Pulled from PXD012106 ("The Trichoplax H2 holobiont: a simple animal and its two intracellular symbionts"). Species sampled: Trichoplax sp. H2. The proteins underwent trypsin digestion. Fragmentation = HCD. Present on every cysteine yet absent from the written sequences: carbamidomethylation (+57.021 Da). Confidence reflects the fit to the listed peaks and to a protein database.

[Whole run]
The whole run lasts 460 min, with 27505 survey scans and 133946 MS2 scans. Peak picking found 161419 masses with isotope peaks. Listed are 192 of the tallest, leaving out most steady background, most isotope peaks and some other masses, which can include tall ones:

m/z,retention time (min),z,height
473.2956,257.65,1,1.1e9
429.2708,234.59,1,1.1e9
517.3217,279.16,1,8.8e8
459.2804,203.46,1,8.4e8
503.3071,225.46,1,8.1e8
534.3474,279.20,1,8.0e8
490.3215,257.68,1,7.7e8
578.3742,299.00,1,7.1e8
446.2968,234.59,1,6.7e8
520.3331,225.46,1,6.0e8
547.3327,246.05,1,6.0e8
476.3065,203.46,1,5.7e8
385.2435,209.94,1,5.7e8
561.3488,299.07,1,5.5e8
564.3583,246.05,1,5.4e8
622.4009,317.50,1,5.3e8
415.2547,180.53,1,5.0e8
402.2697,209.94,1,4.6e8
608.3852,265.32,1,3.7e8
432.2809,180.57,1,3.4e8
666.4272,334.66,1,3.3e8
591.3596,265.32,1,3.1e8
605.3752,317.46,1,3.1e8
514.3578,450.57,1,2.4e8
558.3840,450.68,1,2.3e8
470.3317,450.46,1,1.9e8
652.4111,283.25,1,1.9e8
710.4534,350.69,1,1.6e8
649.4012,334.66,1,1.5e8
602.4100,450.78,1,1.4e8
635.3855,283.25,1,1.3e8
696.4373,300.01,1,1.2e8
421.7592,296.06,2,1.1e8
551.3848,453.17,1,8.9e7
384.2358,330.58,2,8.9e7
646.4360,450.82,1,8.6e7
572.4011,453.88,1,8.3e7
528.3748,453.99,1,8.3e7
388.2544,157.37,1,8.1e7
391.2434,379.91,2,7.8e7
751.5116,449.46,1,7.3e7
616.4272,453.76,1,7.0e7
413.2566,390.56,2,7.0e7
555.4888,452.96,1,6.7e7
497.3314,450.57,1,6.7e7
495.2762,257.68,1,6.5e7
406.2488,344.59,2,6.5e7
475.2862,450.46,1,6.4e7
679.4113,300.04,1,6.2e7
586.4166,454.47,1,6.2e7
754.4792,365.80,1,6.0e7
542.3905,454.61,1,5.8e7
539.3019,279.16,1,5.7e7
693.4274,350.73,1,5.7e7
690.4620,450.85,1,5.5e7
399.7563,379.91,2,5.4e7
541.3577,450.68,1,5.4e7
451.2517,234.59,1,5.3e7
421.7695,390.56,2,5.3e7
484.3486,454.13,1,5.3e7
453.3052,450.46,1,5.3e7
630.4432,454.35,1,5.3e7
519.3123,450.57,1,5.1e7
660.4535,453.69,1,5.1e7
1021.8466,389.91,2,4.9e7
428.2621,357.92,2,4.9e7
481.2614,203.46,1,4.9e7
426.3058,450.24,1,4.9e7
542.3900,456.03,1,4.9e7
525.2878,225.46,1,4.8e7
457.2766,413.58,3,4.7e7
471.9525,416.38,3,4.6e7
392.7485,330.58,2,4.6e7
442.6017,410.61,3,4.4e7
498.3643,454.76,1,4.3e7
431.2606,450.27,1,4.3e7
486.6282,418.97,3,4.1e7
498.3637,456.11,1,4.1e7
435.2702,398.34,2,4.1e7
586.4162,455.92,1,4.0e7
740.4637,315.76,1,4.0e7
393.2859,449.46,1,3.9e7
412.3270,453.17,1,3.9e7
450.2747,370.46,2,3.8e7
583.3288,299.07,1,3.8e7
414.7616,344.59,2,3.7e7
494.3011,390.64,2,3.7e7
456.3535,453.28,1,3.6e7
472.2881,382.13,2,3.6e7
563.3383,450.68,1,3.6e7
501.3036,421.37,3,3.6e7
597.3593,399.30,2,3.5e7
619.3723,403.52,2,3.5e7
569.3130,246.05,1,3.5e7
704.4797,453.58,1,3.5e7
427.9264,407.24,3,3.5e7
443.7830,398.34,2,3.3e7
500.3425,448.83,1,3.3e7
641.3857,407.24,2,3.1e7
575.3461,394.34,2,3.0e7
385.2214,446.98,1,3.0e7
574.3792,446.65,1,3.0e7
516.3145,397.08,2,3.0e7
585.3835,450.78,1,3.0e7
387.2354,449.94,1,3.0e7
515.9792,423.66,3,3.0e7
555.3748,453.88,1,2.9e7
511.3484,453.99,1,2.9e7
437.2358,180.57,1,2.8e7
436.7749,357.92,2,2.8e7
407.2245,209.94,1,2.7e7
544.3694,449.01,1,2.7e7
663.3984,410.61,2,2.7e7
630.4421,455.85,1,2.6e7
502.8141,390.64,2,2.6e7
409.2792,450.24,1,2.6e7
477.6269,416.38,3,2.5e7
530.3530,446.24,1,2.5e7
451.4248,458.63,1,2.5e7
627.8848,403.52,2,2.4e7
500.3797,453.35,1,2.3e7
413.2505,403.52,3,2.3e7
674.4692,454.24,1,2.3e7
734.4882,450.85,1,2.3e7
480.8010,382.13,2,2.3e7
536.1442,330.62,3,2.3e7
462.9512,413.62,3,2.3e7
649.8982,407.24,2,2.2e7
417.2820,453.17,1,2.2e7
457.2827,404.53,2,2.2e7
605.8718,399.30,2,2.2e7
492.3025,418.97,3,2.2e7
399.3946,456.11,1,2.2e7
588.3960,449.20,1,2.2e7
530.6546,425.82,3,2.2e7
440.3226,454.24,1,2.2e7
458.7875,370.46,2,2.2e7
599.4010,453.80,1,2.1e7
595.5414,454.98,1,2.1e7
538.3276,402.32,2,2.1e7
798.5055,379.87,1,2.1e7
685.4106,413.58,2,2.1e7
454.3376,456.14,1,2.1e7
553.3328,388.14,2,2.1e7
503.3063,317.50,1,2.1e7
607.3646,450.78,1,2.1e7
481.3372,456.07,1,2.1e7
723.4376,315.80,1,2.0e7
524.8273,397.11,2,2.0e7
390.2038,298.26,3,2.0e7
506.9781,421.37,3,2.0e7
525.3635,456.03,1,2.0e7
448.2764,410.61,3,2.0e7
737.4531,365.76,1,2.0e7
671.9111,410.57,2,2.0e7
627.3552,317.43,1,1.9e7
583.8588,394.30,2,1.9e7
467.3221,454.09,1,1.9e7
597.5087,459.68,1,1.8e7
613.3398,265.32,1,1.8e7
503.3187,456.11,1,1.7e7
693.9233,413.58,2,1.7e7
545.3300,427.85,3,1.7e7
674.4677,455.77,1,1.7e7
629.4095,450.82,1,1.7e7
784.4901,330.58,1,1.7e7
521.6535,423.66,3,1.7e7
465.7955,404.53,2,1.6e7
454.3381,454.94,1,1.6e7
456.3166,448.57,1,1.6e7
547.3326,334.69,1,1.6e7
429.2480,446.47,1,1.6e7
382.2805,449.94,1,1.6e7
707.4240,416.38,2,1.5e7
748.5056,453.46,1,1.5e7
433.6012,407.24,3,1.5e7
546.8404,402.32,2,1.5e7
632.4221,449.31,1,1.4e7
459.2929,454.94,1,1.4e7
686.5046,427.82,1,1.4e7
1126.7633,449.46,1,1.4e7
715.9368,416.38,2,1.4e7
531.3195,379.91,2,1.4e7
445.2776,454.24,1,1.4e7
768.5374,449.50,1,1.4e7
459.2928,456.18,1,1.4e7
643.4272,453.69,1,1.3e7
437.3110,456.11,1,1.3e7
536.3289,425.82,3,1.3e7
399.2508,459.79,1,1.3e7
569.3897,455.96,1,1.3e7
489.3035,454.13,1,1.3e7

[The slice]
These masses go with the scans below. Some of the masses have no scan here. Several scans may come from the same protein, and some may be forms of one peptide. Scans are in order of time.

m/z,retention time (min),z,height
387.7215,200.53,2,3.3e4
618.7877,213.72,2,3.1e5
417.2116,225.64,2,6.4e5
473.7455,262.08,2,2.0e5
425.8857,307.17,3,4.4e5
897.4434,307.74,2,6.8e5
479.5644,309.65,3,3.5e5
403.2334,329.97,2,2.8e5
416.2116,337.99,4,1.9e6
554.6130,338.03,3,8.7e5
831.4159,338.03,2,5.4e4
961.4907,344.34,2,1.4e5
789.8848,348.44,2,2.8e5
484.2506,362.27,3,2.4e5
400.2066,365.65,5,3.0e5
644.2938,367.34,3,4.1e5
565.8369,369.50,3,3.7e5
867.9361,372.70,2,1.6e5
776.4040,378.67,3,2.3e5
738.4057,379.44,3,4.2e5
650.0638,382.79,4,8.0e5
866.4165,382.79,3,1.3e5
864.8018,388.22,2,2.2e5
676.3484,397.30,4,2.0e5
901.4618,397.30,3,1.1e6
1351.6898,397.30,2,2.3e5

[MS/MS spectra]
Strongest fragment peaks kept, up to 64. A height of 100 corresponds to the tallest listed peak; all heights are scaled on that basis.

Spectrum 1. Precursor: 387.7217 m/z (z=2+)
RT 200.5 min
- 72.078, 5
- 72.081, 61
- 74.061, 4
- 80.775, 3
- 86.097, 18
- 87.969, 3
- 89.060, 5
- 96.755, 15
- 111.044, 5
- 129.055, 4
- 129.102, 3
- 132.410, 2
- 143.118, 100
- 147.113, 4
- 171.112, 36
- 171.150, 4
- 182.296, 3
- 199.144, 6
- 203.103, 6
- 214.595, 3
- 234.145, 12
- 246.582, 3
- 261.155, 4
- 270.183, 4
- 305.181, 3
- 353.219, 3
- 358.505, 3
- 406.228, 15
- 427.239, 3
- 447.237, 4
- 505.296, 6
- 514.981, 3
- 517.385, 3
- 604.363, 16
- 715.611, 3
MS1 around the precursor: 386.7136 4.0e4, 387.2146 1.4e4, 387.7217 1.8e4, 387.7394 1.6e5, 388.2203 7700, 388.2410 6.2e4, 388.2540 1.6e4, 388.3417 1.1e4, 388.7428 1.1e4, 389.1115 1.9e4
Marked peaks: none made
Ranking: unassigned
Part of the spectrum fits: AVVVTASK, 2+, precursor 387.74. Ions: 147.11 y1+, 171.11 b2+, 234.15 y2+, 270.18 b3+, 305.18 y3+, 406.23 y4+, 505.30 y5+, 604.36 y6+

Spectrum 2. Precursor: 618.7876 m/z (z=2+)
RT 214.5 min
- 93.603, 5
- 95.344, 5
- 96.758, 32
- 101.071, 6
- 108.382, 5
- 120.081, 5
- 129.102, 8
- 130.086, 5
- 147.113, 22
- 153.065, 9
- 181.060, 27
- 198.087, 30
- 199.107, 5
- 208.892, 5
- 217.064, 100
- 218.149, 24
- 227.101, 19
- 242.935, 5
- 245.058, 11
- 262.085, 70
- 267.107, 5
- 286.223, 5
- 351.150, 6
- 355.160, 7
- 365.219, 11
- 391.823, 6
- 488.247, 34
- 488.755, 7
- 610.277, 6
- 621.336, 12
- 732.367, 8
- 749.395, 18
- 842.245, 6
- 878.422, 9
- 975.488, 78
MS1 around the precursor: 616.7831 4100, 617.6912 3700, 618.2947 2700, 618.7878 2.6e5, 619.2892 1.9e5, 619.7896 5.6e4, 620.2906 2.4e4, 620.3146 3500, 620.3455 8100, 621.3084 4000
Marked peaks: 101.07 Imm-Q, 120.08 Imm-F, 129.10 y1-H2O+, 130.09 y1-NH3+, 147.11 y1+, 198.09 b2-CH4SO+, 199.11 int PE-CO, 218.15 y2+, 227.10 int PE, 245.06 b2-NH3+, 262.09 b2+, 355.16 int PEQ, 365.22 y3+, 488.25 y9++, 610.28 precursor-NH3++, 621.34 y6+, 732.37 y7-NH3+, 749.40 y7+, 975.49 y9+
Ranking:
1. M[+15.9949]NPEQGAQFAK - very strong, 99%
Protein: Clathrin heavy chain (TRIADDRAFT_51044, B3SAN9, Trichoplax adhaerens)

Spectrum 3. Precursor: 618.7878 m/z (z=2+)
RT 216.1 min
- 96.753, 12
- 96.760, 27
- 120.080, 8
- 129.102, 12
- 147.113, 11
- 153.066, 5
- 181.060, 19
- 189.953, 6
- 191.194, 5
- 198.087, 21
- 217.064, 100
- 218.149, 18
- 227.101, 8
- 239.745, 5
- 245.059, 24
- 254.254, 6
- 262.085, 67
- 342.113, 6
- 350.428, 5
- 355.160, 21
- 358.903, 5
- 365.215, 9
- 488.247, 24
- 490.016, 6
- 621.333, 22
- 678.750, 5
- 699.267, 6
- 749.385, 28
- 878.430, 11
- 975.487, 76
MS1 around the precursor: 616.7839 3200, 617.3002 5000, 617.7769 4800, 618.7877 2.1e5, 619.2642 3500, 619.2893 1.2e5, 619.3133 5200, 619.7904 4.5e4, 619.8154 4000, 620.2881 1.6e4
Same precursor as scan 2, but 2 min later. Recurring here: that scan's b2+, y1+, y2+, y3+, y6+, y7+, y9+ and y9++.
Marked peaks: 120.08 Imm-F, 129.10 y1-H2O+, 147.11 y1+, 198.09 b2-CH4SO+, 218.15 y2+, 227.10 int PE, 245.06 b2-NH3+, 262.09 b2+, 342.11 b3-NH3+, 355.16 int PEQ, 365.22 y3+, 488.25 y9++, 621.33 y6+, 749.39 y7+, 878.43 y8+, 975.49 y9+
Ranking:
1. M[+15.9949]NPEQGAQFAK - very strong, 99%
Protein: Clathrin heavy chain (TRIADDRAFT_51044, B3SAN9, Trichoplax adhaerens)

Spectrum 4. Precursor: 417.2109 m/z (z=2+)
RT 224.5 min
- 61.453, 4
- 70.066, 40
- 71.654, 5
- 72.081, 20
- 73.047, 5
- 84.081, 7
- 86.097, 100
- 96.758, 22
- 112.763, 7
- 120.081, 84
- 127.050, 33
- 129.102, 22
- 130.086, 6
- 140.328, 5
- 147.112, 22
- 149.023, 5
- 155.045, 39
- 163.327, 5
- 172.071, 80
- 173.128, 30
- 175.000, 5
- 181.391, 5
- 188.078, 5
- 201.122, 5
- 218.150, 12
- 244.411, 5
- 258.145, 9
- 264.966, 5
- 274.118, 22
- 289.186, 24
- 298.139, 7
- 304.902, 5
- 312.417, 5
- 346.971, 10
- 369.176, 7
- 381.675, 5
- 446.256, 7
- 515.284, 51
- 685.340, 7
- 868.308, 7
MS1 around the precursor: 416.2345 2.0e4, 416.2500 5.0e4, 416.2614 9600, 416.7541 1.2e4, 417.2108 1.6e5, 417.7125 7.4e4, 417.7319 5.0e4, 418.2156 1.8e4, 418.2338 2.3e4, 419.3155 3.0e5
Marked peaks: 70.07 Imm-P, 84.08 Imm-K-NH3, 120.08 Imm-F, 129.10 y1-H2O+, 130.09 y1-NH3+, 147.11 y1+, 155.05 b2-NH3+, 172.07 b2+, 201.12 y2-NH3+, 218.15 y2+, 258.15 y5++, 289.19 y3+, 298.14 int PEA, 369.18 int PEAA, 515.28 y5+
Ranking:
1. GNFPEAAK - very strong, 99%
Protein: Clathrin heavy chain (TRIADDRAFT_51044, B3SAN9, Trichoplax adhaerens)

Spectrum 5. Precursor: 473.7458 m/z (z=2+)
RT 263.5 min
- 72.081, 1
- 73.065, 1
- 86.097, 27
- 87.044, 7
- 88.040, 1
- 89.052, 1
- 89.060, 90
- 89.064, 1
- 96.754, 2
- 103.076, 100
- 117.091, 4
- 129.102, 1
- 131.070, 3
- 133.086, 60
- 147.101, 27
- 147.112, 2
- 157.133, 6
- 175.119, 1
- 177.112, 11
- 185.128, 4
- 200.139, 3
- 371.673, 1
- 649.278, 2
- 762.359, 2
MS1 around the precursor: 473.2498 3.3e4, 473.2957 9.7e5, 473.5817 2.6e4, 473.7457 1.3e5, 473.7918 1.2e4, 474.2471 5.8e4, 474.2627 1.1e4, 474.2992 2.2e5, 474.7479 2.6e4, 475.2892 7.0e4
Marked peaks: 86.10 Imm-L/I, 157.13 a2+, 175.12 y1+, 185.13 b2+, 649.28 y5+, 762.36 y6+
Ranking:
1. LALSEEER - strong, 90%
Protein: Clathrin heavy chain (TRIADDRAFT_51044, B3SAN9, Trichoplax adhaerens)

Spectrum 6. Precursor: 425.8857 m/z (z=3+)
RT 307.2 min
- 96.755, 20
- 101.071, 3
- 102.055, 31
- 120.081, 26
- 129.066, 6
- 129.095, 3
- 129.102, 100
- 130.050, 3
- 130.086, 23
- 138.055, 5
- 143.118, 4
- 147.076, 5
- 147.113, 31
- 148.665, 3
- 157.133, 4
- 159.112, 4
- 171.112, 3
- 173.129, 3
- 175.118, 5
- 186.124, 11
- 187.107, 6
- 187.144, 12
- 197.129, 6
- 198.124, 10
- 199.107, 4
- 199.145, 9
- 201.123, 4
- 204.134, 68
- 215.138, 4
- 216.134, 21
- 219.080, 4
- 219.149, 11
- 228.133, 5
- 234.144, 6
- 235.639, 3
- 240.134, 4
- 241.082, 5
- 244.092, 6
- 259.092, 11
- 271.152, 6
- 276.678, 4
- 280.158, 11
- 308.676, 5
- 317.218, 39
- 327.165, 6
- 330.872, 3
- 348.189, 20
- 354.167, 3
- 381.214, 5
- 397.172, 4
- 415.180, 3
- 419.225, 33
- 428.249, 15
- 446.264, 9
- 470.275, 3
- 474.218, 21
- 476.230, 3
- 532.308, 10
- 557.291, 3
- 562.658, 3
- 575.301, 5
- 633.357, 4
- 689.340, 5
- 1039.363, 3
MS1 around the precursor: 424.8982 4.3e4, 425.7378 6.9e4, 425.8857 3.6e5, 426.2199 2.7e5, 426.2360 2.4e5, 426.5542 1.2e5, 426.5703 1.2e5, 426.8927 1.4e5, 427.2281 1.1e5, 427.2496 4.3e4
Marked peaks: none made
Ranking: no confident match

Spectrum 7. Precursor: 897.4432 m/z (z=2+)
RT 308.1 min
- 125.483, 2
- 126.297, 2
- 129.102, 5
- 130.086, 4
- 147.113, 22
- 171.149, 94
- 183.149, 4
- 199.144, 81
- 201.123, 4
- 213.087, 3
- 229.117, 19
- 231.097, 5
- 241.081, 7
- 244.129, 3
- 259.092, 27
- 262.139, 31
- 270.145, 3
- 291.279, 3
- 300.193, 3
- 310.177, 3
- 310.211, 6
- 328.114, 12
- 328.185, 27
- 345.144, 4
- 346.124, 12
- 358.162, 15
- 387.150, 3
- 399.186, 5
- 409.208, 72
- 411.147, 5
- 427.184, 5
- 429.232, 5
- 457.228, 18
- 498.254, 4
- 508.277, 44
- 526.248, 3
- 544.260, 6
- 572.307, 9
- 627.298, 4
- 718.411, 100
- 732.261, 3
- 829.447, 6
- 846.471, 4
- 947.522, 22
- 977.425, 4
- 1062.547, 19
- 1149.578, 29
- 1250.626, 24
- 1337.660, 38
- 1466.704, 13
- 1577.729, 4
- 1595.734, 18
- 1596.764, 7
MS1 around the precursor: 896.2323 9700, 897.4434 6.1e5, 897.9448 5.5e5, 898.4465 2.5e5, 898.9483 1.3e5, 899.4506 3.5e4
Marked peaks: 129.10 y1-H2O+, 130.09 y1-NH3+, 147.11 y1+, 171.15 a2+, 199.14 b2+, 201.12 int VE-CO, 229.12 int VE, 231.10 int EE-CO, 241.08 int EE-H2O, 244.13 y2-H2O+, 259.09 int EE, 262.14 y2+, 300.19 a3+, 310.18 b3-H2O+, 310.21 int PIV, 328.11 int EES-H2O, 328.19 b3+, 346.12 int EES, 358.16 int VEE, 409.21 y3+, 429.23 a4+, 457.23 b4+, 508.28 y4+, 526.25 b5-H2O+, 544.26 b5+, 572.31 int PIVFD, 627.30 b6-H2O+, 718.41 y6+, 829.45 y7-NH3+, 846.47 y7+, 947.52 y8+, 1062.55 y9+, 1149.58 y10+, 1250.63 y11+, 1337.66 y12+, 1466.70 y13+, 1577.73 y14-H2O+, 1595.73 y14+
Ranking:
1. VVEESTSDTQPIVFDK - very strong, 99%
Protein: Clathrin heavy chain (TRIADDRAFT_51044, B3SAN9, Trichoplax adhaerens)

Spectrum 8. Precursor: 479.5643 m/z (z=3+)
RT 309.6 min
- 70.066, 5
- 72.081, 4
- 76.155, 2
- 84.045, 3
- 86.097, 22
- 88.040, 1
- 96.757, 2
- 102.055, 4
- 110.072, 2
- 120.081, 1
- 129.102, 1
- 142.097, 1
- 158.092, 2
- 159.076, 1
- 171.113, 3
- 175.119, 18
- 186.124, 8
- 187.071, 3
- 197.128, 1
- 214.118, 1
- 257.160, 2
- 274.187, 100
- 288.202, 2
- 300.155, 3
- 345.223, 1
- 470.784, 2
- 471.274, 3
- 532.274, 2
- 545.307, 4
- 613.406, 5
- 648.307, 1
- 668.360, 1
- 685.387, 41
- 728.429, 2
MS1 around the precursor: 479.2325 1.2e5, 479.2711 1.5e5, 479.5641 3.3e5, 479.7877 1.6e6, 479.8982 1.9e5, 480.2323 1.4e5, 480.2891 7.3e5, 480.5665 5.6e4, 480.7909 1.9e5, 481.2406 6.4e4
Marked peaks: 70.07 Imm-P, 84.05 Imm-E-H2O, 86.10 Imm-L/I, 88.04 Imm-D, 102.06 Imm-E, 110.07 Imm-H, 158.09 y1-NH3+, 175.12 y1+, 288.20 y2+, 532.27 y4+, 648.31 b6+
Ranking:
1. IDHPNAAGEDEIR - strong, 90%
Protein: small monomeric GTPase (TRIADDRAFT_63191, B3RI97, Trichoplax adhaerens)

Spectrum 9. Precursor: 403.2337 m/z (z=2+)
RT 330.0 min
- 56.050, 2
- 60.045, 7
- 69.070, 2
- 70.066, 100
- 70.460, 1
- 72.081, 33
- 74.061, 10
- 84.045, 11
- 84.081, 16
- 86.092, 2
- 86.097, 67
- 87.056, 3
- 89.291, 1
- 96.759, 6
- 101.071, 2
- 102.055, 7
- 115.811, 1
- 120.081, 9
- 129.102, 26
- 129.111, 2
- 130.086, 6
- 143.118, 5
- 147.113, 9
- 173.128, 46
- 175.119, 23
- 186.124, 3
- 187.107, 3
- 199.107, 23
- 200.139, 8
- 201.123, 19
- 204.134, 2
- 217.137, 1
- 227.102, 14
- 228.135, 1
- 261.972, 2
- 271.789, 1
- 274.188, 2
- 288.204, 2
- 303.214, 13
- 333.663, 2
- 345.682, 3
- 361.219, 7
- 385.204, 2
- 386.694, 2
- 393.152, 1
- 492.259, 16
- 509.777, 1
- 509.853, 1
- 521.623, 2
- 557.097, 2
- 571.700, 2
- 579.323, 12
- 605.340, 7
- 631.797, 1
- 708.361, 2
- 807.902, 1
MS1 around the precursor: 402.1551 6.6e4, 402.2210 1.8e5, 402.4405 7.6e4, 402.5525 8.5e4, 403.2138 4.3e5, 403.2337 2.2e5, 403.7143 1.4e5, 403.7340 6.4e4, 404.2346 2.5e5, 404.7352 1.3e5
Marked peaks: 60.05 a1+, 72.08 Imm-V, 86.10 Imm-L/I, 173.13 a2+, 175.12 y1+, 187.11 int SV, 201.12 b2+, 274.19 y2+, 361.22 y3+, 492.26 y4+, 605.34 y5+
Ranking:
1. SLIMSVR - strong, 95%
Protein: Clathrin heavy chain (TRIADDRAFT_51044, B3SAN9, Trichoplax adhaerens)

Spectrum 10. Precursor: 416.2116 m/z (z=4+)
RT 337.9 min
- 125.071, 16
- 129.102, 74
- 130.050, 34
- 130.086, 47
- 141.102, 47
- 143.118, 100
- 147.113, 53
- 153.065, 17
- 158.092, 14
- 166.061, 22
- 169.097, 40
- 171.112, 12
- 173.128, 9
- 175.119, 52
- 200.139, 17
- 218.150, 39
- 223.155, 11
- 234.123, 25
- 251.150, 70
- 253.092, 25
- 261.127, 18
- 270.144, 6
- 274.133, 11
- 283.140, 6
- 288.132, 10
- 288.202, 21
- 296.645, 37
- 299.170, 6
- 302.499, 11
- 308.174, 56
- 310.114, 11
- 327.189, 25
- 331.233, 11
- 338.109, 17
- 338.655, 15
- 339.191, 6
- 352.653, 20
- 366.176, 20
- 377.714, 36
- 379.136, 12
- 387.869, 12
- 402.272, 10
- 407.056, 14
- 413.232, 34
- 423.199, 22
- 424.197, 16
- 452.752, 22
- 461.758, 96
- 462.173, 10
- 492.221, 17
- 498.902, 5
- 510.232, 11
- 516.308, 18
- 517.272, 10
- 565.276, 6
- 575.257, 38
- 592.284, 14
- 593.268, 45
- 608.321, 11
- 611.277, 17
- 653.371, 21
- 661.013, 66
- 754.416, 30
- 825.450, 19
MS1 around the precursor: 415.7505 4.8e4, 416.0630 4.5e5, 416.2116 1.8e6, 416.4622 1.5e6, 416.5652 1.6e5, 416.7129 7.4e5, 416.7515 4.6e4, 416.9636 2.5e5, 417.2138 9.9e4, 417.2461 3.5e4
Marked peaks: 129.10 y1-H2O+, 130.09 y1-NH3+, 141.10 int PA-CO, 147.11 y1+, 169.10 int PA, 200.14 y2-H2O+, 218.15 y2+, 223.16 a2+, 251.15 b2+, 253.09 int HD, 270.14 int PAT, 299.17 int NAL, 308.17 y9+++, 310.11 int HDG, 327.19 y6++, 331.23 y3+, 366.18 b3+, 377.71 y7++, 402.27 y4+, 413.23 y8++, 423.20 b4+, 452.75 y9-H2O++, 461.76 y9++, 492.22 b5-H2O+, 510.23 b5+, 516.31 y5+, 517.27 y10-H2O++, 592.28 int PATHNA, 593.27 b6-H2O+, 611.28 b6+, 653.37 y6+, 754.42 y7+, 825.45 y8+
Ranking:
1. IHDGSTEPATHNALAK - very strong, 99%
Protein: Clathrin heavy chain (TRIADDRAFT_51044, B3SAN9, Trichoplax adhaerens)

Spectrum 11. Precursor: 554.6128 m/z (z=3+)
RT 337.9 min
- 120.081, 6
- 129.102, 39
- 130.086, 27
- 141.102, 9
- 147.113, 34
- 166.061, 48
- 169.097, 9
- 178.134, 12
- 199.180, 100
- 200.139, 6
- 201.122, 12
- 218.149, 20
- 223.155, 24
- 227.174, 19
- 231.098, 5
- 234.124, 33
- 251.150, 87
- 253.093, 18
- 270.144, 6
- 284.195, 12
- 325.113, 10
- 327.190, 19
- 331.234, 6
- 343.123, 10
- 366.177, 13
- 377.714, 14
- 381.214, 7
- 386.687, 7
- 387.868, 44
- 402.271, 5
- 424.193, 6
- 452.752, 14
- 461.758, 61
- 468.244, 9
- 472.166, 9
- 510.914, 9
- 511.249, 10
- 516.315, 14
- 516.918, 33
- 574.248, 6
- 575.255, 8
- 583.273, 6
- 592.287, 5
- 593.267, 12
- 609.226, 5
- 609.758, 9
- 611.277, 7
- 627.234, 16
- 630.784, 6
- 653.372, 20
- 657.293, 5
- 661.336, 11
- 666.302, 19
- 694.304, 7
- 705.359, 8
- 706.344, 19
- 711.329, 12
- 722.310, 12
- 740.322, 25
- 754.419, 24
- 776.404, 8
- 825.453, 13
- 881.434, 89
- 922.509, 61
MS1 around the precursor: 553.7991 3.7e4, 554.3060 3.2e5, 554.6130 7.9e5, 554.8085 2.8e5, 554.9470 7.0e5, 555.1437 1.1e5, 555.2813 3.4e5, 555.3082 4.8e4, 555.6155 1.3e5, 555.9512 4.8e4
The same neutral mass as scan 10, at another charge and at about the same time. Recurring here: that scan's y4+, y5+, y6+, y6++, y7+, y7++, y8+ and y9++.
Marked peaks: 129.10 y1-H2O+, 130.09 y1-NH3+, 141.10 int PA-CO, 147.11 y1+, 169.10 int PA, 200.14 y2-H2O+, 201.12 y2-NH3+, 218.15 y2+, 223.16 a2+, 231.10 int TE, 251.15 b2+, 253.09 int HD, 270.14 int PAT, 327.19 y6++, 331.23 y3+, 366.18 b3+, 377.71 y7++, 402.27 y4+, 424.19 int ATHN, 452.75 y9-H2O++, 461.76 y9++, 516.32 y5+, 516.92 y15+++, 592.29 int PATHNA, 593.27 b6-H2O+, 611.28 b6+, 630.78 b12++, 653.37 y6+, 657.29 b13-H2O++, 666.30 b13++, 706.34 y14++, 722.31 b7-H2O+, 740.32 b7+, 754.42 y7+, 825.45 y8+, 922.51 y9+
Ranking:
1. IHDGSTEPATHNALAK - very strong, 99%
Protein: Clathrin heavy chain (TRIADDRAFT_51044, B3SAN9, Trichoplax adhaerens)
Another precursor seems to contribute: LIGLQDSSFK, 2+, precursor 554.31. Ions: 227.17 b2+, 284.20 b3+, 381.21 y3+, 468.24 y4+, 583.27 y5+, 711.33 y6+, 881.43 y8+

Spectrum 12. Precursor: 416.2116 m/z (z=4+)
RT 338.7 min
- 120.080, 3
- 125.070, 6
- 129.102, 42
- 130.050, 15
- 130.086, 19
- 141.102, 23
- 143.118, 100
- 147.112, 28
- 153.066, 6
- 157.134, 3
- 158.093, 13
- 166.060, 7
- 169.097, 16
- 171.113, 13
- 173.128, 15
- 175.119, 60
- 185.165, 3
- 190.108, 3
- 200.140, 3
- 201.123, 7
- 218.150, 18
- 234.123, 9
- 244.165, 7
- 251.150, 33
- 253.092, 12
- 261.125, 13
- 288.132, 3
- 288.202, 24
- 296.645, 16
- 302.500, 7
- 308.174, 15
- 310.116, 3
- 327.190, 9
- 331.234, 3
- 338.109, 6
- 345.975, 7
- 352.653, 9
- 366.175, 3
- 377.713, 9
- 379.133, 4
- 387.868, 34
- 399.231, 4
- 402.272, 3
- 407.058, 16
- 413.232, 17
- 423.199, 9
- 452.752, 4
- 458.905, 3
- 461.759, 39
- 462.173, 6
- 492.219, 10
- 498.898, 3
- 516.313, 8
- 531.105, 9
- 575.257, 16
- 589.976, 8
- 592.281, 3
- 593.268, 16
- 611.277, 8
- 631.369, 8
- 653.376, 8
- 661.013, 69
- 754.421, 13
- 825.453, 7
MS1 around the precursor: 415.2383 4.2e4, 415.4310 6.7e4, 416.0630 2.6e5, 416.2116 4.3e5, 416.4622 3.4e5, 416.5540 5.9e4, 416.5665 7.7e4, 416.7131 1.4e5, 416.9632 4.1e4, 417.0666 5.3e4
Same precursor as scan 10. Recurring here: that scan's y6+, y6++, y7+, y7++, y8+, y8++, y9++ and y9+++.
Marked peaks: 129.10 y1-H2O+, 130.09 y1-NH3+, 147.11 y1+, 200.14 y2-H2O+, 201.12 y2-NH3+, 218.15 y2+, 251.15 b2+, 308.17 y9+++, 310.12 int HDG, 327.19 y6++, 331.23 y3+, 366.18 b3+, 377.71 y7++, 402.27 y4+, 413.23 y8++, 423.20 b4+, 452.75 y9-H2O++, 461.76 y9++, 492.22 b5-H2O+, 516.31 y5+, 592.28 int PATHNA, 593.27 b6-H2O+, 611.28 b6+, 653.38 y6+, 754.42 y7+, 825.45 y8+
Ranking:
1. IHDGSTEPATHNALAK - very strong, 99%
Protein: Clathrin heavy chain (TRIADDRAFT_51044, B3SAN9, Trichoplax adhaerens)

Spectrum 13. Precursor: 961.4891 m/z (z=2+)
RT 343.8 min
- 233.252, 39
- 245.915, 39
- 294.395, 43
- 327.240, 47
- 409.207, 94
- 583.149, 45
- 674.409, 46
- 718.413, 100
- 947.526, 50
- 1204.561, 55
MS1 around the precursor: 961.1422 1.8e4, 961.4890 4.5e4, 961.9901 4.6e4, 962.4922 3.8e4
Relative to scan 7, the neutral mass is about 128.09 Da heavier. Shared peaks include scan 7's y3+, y6+ and y8+. Moved by the same mass: scan 7's b2+ to 327.24 (b3+ here).
Marked peaks: 327.24 b3+, 409.21 y3+, 718.41 y6+, 947.53 y8+, 1204.56 b11+
Ranking:
1. KVVEESTSDTQPIVFDK - strong, 90%
Protein: Clathrin heavy chain (TRIADDRAFT_51044, B3SAN9, Trichoplax adhaerens)

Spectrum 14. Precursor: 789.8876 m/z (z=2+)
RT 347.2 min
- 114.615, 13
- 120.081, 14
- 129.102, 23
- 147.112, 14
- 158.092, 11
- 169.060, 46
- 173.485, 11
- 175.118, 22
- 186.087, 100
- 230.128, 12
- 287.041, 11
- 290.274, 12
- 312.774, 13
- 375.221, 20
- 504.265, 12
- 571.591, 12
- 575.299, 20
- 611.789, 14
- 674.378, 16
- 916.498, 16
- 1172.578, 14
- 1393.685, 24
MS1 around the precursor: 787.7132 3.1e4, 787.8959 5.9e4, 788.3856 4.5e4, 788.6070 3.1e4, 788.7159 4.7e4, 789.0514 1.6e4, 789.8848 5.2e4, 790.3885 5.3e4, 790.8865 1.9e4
Marked peaks: 120.08 Imm-F, 129.10 y1-H2O+, 147.11 y1+, 158.09 a2+, 169.06 b2-NH3+, 186.09 b2+, 375.22 y3+, 504.27 y4+, 575.30 y5+, 674.38 y6+, 916.50 y8+, 1393.69 y12+
Ranking:
1. GQFDTNELVAEVEK - very strong, 99%
Protein: Clathrin heavy chain (TRIADDRAFT_51044, B3SAN9, Trichoplax adhaerens)

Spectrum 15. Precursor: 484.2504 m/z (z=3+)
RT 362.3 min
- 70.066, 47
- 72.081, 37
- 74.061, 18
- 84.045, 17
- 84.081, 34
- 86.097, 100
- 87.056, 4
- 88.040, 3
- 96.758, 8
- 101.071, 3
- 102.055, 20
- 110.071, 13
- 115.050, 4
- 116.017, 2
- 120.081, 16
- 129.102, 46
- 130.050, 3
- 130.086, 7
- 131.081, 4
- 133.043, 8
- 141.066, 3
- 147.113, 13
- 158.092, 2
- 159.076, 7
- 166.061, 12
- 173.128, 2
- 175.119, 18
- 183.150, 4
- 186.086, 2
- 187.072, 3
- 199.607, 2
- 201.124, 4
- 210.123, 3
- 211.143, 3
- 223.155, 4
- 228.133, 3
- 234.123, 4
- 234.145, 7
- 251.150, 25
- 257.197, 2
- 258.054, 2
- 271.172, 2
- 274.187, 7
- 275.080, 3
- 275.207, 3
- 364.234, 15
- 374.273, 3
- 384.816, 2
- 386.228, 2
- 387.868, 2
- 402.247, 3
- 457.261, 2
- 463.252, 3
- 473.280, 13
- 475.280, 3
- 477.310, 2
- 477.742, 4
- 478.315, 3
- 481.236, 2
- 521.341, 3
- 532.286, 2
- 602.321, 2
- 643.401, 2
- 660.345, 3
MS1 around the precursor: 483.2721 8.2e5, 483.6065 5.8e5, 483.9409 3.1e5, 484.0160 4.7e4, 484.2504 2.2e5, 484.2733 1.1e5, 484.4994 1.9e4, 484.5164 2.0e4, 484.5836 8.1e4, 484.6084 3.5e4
Marked peaks: 72.08 Imm-V, 74.06 y1++, 84.05 Imm-E-H2O, 84.08 Imm-K-NH3, 86.10 Imm-L/I, 87.06 Imm-N, 88.04 Imm-D, 102.06 Imm-E, 120.08 Imm-F, 129.10 y1-H2O+, 130.09 y1-NH3+, 133.04 a1+, 147.11 y1+, 186.09 int GGA, 228.13 int LGG, 257.20 y2-H2O+, 258.05 b2-NH3+, 275.08 b2+, 275.21 y2+, 374.27 y3+, 475.28 y8++, 521.34 y4+, 532.29 y10++
Ranking:
1. CNLGGAEDLFVKK - very strong, 99%
Protein: Clathrin heavy chain (TRIADDRAFT_51044, B3SAN9, Trichoplax adhaerens)
Another precursor seems to contribute: IHILPGTGGEAQVR, 3+, precursor 483.27. Ions: 175.12 y1+, 251.15 b2+, 274.19 y2+, 364.23 b3+, 402.25 y3+, 473.28 y4+, 602.32 y5+

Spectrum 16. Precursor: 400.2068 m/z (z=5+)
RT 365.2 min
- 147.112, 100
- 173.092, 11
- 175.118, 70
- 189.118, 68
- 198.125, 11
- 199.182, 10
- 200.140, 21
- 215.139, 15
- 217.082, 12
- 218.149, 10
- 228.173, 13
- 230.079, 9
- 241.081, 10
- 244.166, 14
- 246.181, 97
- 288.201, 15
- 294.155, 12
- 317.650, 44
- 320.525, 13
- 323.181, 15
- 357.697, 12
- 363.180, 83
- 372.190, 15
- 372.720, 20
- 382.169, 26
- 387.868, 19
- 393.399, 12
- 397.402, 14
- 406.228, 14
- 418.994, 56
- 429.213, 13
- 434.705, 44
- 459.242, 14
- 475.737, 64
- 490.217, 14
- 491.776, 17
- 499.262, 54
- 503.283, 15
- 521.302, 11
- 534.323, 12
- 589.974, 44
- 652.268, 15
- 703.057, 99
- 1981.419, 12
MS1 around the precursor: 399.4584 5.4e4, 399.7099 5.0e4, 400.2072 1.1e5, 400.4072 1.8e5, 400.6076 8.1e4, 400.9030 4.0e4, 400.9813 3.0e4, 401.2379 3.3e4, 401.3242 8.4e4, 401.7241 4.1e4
Marked peaks: none made
Ranking: unknown

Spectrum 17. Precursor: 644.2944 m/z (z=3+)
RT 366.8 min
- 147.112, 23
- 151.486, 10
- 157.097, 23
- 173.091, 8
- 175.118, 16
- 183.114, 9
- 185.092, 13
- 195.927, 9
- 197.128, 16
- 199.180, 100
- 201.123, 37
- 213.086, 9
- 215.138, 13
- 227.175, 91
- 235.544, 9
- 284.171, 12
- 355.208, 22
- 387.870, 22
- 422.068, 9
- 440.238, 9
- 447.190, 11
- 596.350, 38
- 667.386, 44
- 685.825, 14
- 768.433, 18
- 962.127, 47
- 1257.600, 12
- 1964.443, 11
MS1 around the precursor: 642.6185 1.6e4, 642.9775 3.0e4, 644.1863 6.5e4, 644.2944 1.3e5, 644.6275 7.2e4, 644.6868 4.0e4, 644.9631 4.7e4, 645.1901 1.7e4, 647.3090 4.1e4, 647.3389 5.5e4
Marked peaks: 147.11 y1+, 157.10 a2+, 185.09 b2+, 201.12 y2-NH3+, 355.21 y3+, 440.24 y8-H2O++, 447.19 b4+, 596.35 y5+, 667.39 y6+, 768.43 y7+
Ranking:
1. SPFDDLEDDETALQHAK - strong, 90%
Protein: Proteasome assembly chaperone 1 (TRIADDRAFT_56726, B3RWF1, Trichoplax adhaerens)

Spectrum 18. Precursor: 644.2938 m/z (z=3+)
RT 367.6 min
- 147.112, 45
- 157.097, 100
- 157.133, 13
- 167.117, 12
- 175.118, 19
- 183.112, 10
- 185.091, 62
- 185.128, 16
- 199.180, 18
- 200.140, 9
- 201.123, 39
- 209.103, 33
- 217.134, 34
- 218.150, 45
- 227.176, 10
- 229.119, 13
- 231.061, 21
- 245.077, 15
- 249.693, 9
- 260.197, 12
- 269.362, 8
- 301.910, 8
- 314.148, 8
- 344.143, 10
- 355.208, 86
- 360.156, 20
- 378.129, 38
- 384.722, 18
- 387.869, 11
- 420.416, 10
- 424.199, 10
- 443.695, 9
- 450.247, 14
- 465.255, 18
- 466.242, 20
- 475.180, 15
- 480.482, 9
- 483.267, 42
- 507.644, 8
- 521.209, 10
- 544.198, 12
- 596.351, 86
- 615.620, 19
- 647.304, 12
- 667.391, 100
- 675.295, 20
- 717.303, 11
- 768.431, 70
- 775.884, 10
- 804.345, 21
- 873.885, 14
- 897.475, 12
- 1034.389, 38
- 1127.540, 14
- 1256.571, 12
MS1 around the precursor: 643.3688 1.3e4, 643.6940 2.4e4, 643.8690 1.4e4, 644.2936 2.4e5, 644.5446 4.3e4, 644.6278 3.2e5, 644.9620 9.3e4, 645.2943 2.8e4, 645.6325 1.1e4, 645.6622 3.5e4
The same precursor as scan 17. Recurring here: scan 17's b2+, y1+, y3+, y5+, y6+ and y7+.
Marked peaks: 147.11 y1+, 157.10 a2+, 157.13 int AL-CO, 185.09 b2+, 185.13 int AL, 200.14 y2-H2O+, 201.12 y2-NH3+, 209.10 int HA, 218.15 y2+, 229.12 int DL, 231.06 int DD, 245.08 int ED, 314.15 b3-H2O+, 344.14 int DDL, 355.21 y3+, 360.16 int PFD, 378.13 int FDD, 384.72 y7++, 450.25 int ALQH, 465.26 y4-H2O+, 466.24 y4-NH3+, 475.18 int PFDD, 483.27 y4+, 544.20 b5-H2O+, 596.35 y5+, 647.30 a6+, 667.39 y6+, 675.30 b6+, 717.30 int PFDDLE, 768.43 y7+, 804.35 b7+, 873.89 y15++, 897.48 y8+, 1034.39 b9+, 1127.54 y10+, 1256.57 y11+
Ranking:
1. SPFDDLEDDETALQHAK - very strong, 99%
Protein: Proteasome assembly chaperone 1 (TRIADDRAFT_56726, B3RWF1, Trichoplax adhaerens)

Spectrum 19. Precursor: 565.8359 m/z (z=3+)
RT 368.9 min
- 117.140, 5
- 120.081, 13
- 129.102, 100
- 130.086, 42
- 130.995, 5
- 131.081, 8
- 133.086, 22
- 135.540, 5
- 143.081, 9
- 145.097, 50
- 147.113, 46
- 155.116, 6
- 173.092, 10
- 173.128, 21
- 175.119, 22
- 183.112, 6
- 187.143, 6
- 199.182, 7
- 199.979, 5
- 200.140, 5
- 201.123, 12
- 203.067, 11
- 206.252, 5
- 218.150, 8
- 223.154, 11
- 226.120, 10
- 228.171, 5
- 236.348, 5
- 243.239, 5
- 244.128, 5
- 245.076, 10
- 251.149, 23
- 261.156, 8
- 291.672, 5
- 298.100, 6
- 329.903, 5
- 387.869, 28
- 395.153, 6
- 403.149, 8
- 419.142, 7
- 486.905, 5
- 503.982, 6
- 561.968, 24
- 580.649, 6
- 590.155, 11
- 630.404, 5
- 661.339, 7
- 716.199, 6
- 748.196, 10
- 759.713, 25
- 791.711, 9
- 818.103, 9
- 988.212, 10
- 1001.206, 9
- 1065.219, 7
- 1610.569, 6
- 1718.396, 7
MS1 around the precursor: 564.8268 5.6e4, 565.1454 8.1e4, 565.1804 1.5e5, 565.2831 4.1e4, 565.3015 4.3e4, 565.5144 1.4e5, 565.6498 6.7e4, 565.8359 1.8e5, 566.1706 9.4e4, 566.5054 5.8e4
Marked peaks: none made
Ranking: no reliable match

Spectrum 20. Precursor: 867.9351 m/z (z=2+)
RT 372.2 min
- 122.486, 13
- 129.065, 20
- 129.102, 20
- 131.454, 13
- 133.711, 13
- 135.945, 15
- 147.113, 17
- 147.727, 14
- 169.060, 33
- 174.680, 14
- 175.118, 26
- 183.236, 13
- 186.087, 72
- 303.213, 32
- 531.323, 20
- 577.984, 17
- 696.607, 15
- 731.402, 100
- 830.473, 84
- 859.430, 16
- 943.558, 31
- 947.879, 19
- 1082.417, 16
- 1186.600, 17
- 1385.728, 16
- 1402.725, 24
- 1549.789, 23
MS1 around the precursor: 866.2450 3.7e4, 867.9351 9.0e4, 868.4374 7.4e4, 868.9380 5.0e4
Relative to scan 14, this peptide measures about 156.10 Da heavier. The peaks in common include that scan's b2+. Shifted by that mass: scan 14's y1+ to 303.21 (y2+ here), y3+ to 531.32 (y4+ here), y5+ to 731.40 (y6+ here), y6+ to 830.47 (y7+ here), y12+ to 1549.79 (y13+ here).
Marked peaks: 169.06 b2-NH3+, 175.12 y1+, 186.09 b2+, 303.21 y2+, 531.32 y4+, 731.40 y6+, 830.47 y7+, 859.43 precursor-NH3++, 943.56 y8+, 1402.73 y12+, 1549.79 y13+
Ranking:
1. GQFDTNELVAEVEKR - very strong, 99%
Protein: Clathrin heavy chain (TRIADDRAFT_51044, B3SAN9, Trichoplax adhaerens)

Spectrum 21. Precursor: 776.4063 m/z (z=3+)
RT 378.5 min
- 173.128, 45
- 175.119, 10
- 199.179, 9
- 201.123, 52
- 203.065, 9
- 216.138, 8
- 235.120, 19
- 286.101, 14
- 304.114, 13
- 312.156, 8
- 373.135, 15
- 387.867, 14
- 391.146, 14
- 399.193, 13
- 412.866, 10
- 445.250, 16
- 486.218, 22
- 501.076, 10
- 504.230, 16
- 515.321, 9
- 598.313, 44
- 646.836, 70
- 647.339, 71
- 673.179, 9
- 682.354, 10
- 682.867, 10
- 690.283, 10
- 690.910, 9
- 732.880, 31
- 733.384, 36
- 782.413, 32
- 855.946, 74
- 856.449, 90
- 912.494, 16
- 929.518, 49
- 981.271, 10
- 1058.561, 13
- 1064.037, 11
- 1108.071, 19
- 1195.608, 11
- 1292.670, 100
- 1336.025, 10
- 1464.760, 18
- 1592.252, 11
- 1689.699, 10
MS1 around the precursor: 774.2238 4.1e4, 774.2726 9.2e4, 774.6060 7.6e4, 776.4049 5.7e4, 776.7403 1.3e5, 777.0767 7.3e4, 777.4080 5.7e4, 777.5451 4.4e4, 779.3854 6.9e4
Marked peaks: 173.13 a2+, 175.12 y1+, 201.12 b2+, 203.07 int SD, 235.12 int PH, 286.10 int SDT-H2O, 304.11 int SDT, 391.15 int SSDT, 445.25 y4+, 486.22 b5-H2O+, 504.23 b5+, 598.31 y12++, 646.84 y13++, 647.34 y13++ iso1, 682.35 y14++, 732.88 y15++, 733.38 y15++ iso1, 782.41 y16++, 855.95 y17++, 856.45 y17++ iso1, 912.49 y18++, 929.52 y10+, 1058.56 y11+, 1064.04 y21++, 1195.61 y12+, 1292.67 y13+, 1464.76 y15+
Ranking:
1. ISSDTIFVTAPHEGSGGIIGVNR - very strong, 99%
Protein: Clathrin heavy chain (TRIADDRAFT_51044, B3SAN9, Trichoplax adhaerens)

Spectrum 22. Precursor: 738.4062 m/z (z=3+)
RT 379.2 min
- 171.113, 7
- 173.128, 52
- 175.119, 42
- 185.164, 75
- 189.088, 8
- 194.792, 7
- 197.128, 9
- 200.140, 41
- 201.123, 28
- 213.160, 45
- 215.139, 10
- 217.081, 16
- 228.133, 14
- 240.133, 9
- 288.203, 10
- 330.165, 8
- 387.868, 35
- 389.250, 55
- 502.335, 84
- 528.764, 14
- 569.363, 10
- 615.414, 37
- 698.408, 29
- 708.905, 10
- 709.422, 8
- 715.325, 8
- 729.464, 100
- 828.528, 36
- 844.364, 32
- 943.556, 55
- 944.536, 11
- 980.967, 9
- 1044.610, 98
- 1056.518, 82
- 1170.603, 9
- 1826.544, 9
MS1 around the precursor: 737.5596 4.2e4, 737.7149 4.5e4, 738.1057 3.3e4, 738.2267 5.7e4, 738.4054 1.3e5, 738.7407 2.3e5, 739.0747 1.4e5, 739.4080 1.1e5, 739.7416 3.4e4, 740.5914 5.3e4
Marked peaks: 175.12 y1+, 185.16 a2+, 189.09 int TD-CO, 197.13 int IT-H2O, 200.14 int NI-CO, 213.16 b2+, 215.14 int IT, 217.08 int TD, 228.13 int NI, 288.20 y2+, 330.17 int DIT, 389.25 y3+, 502.34 y4+, 528.76 b9++, 569.36 b5+, 615.41 y5+, 698.41 b6+, 729.46 y6+, 828.53 y7+, 943.56 y8+, 1044.61 y9+, 1056.52 b9+
Ranking:
1. VIEKVEDQDITDVNIITIR - very strong, 99%
Protein: SD-repeat containing protein B domain-containing protein (TRIADDRAFT_56039, B3RTT4, Trichoplax adhaerens)

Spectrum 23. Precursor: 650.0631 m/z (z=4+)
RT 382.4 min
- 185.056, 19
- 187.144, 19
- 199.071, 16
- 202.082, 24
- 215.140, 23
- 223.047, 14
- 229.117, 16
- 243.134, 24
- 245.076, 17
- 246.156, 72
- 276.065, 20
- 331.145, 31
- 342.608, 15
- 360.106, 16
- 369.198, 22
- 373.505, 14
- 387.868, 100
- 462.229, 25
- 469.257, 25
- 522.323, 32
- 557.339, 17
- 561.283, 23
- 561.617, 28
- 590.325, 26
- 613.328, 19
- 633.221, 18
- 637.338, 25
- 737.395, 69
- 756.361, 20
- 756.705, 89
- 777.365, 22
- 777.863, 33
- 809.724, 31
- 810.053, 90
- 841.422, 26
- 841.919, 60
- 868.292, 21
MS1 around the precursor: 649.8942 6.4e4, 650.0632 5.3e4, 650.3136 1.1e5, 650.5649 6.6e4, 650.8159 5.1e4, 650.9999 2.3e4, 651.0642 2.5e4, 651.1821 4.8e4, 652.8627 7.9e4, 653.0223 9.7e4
Marked peaks: 246.16 y2+, 331.15 b3+, 360.11 int DDE, 369.20 y6++, 462.23 y4+, 469.26 y8++, 561.28 y14+++, 561.62 y14+++ iso1, 590.33 y5+, 737.40 y6+, 756.36 y19+++, 777.37 y13++, 777.86 y13++ iso1, 809.72 y20+++, 841.42 y14++
Ranking:
1. GLCDDELIKVCNENSLFKSEAR - strong, 90%
Protein: Clathrin heavy chain (TRIADDRAFT_51044, B3SAN9, Trichoplax adhaerens)

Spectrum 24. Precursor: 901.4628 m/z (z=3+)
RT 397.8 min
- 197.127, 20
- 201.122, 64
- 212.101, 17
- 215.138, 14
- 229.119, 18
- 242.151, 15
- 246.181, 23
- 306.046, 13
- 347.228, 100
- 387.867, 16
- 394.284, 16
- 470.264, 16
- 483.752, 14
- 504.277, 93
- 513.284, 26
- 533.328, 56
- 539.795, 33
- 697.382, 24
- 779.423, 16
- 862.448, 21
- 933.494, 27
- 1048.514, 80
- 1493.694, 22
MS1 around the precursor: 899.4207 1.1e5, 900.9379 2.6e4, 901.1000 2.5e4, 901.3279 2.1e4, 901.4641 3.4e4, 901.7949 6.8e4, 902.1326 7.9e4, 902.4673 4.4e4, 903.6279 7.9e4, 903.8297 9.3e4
Marked peaks: 201.12 int LS, 215.14 y4-NH3++, 229.12 int ID, 242.15 b2+, 246.18 y2+, 347.23 y3+, 470.26 b4+, 533.33 y5+, 697.38 b6+, 779.42 b7-NH3+, 862.45 y8+, 933.49 y9+, 1048.51 y10+, 1493.69 y14+
Ranking:
1. QLIDQVVQTALSETQDADDVSVTVK - strong, 90%
Protein: Clathrin heavy chain (TRIADDRAFT_51044, B3SAN9, Trichoplax adhaerens)

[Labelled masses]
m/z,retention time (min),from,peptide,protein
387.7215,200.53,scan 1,unknown,-
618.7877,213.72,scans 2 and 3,M[+15.9949]NPEQGAQFAK,Clathrin heavy chain (B3SAN9)
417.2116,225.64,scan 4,GNFPEAAK,Clathrin heavy chain (B3SAN9)
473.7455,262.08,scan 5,LALSEEER,Clathrin heavy chain (B3SAN9)
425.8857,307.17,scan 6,unknown,-
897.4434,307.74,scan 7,VVEESTSDTQPIVFDK,Clathrin heavy chain (B3SAN9)
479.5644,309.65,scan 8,IDHPNAAGEDEIR,small monomeric GTPase (B3RI97)
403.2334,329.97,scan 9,SLIMSVR,Clathrin heavy chain (B3SAN9)
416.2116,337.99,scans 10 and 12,IHDGSTEPATHNALAK,Clathrin heavy chain (B3SAN9)
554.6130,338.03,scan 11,IHDGSTEPATHNALAK,Clathrin heavy chain (B3SAN9)
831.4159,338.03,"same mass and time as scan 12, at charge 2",IHDGSTEPATHNALAK,Clathrin heavy chain (B3SAN9)
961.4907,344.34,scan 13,KVVEESTSDTQPIVFDK,Clathrin heavy chain (B3SAN9)
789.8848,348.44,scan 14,GQFDTNELVAEVEK,Clathrin heavy chain (B3SAN9)
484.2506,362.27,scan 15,CNLGGAEDLFVKK,Clathrin heavy chain (B3SAN9)
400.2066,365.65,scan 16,unknown,-
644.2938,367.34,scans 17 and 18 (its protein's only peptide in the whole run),SPFDDLEDDETALQHAK,Proteasome assembly chaperone 1 (B3RWF1) (rests on one peptide)
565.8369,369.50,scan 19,unknown,-
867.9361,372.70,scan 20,GQFDTNELVAEVEKR,Clathrin heavy chain (B3SAN9)
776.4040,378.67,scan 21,ISSDTIFVTAPHEGSGGIIGVNR,Clathrin heavy chain (B3SAN9)
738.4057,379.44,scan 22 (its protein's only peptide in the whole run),VIEKVEDQDITDVNIITIR,SD-repeat containing protein B domain-containing protein (B3RTT4) (rests on one peptide)
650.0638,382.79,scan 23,GLCDDELIKVCNENSLFKSEAR,Clathrin heavy chain (B3SAN9)
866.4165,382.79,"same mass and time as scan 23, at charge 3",GLCDDELIKVCNENSLFKSEAR,Clathrin heavy chain (B3SAN9)
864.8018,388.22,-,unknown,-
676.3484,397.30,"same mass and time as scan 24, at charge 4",QLIDQVVQTALSETQDADDVSVTVK,Clathrin heavy chain (B3SAN9)
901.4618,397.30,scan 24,QLIDQVVQTALSETQDADDVSVTVK,Clathrin heavy chain (B3SAN9)
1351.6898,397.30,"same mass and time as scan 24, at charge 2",QLIDQVVQTALSETQDADDVSVTVK,Clathrin heavy chain (B3SAN9)

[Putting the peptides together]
- Scans 2, 3, 4, 5, 7, 9, 10, 11, 12, 13, 14, 15, 20, 21, 23 and 24: 13 peptides of Clathrin heavy chain (TRIADDRAFT_51044, B3SAN9, Trichoplax adhaerens). These scans cover residues 300-322, 357-369, 377-384, 526-536, 833-854, 868-883, 926-947, 971-995 and 1615-1639 of its 1690 residues.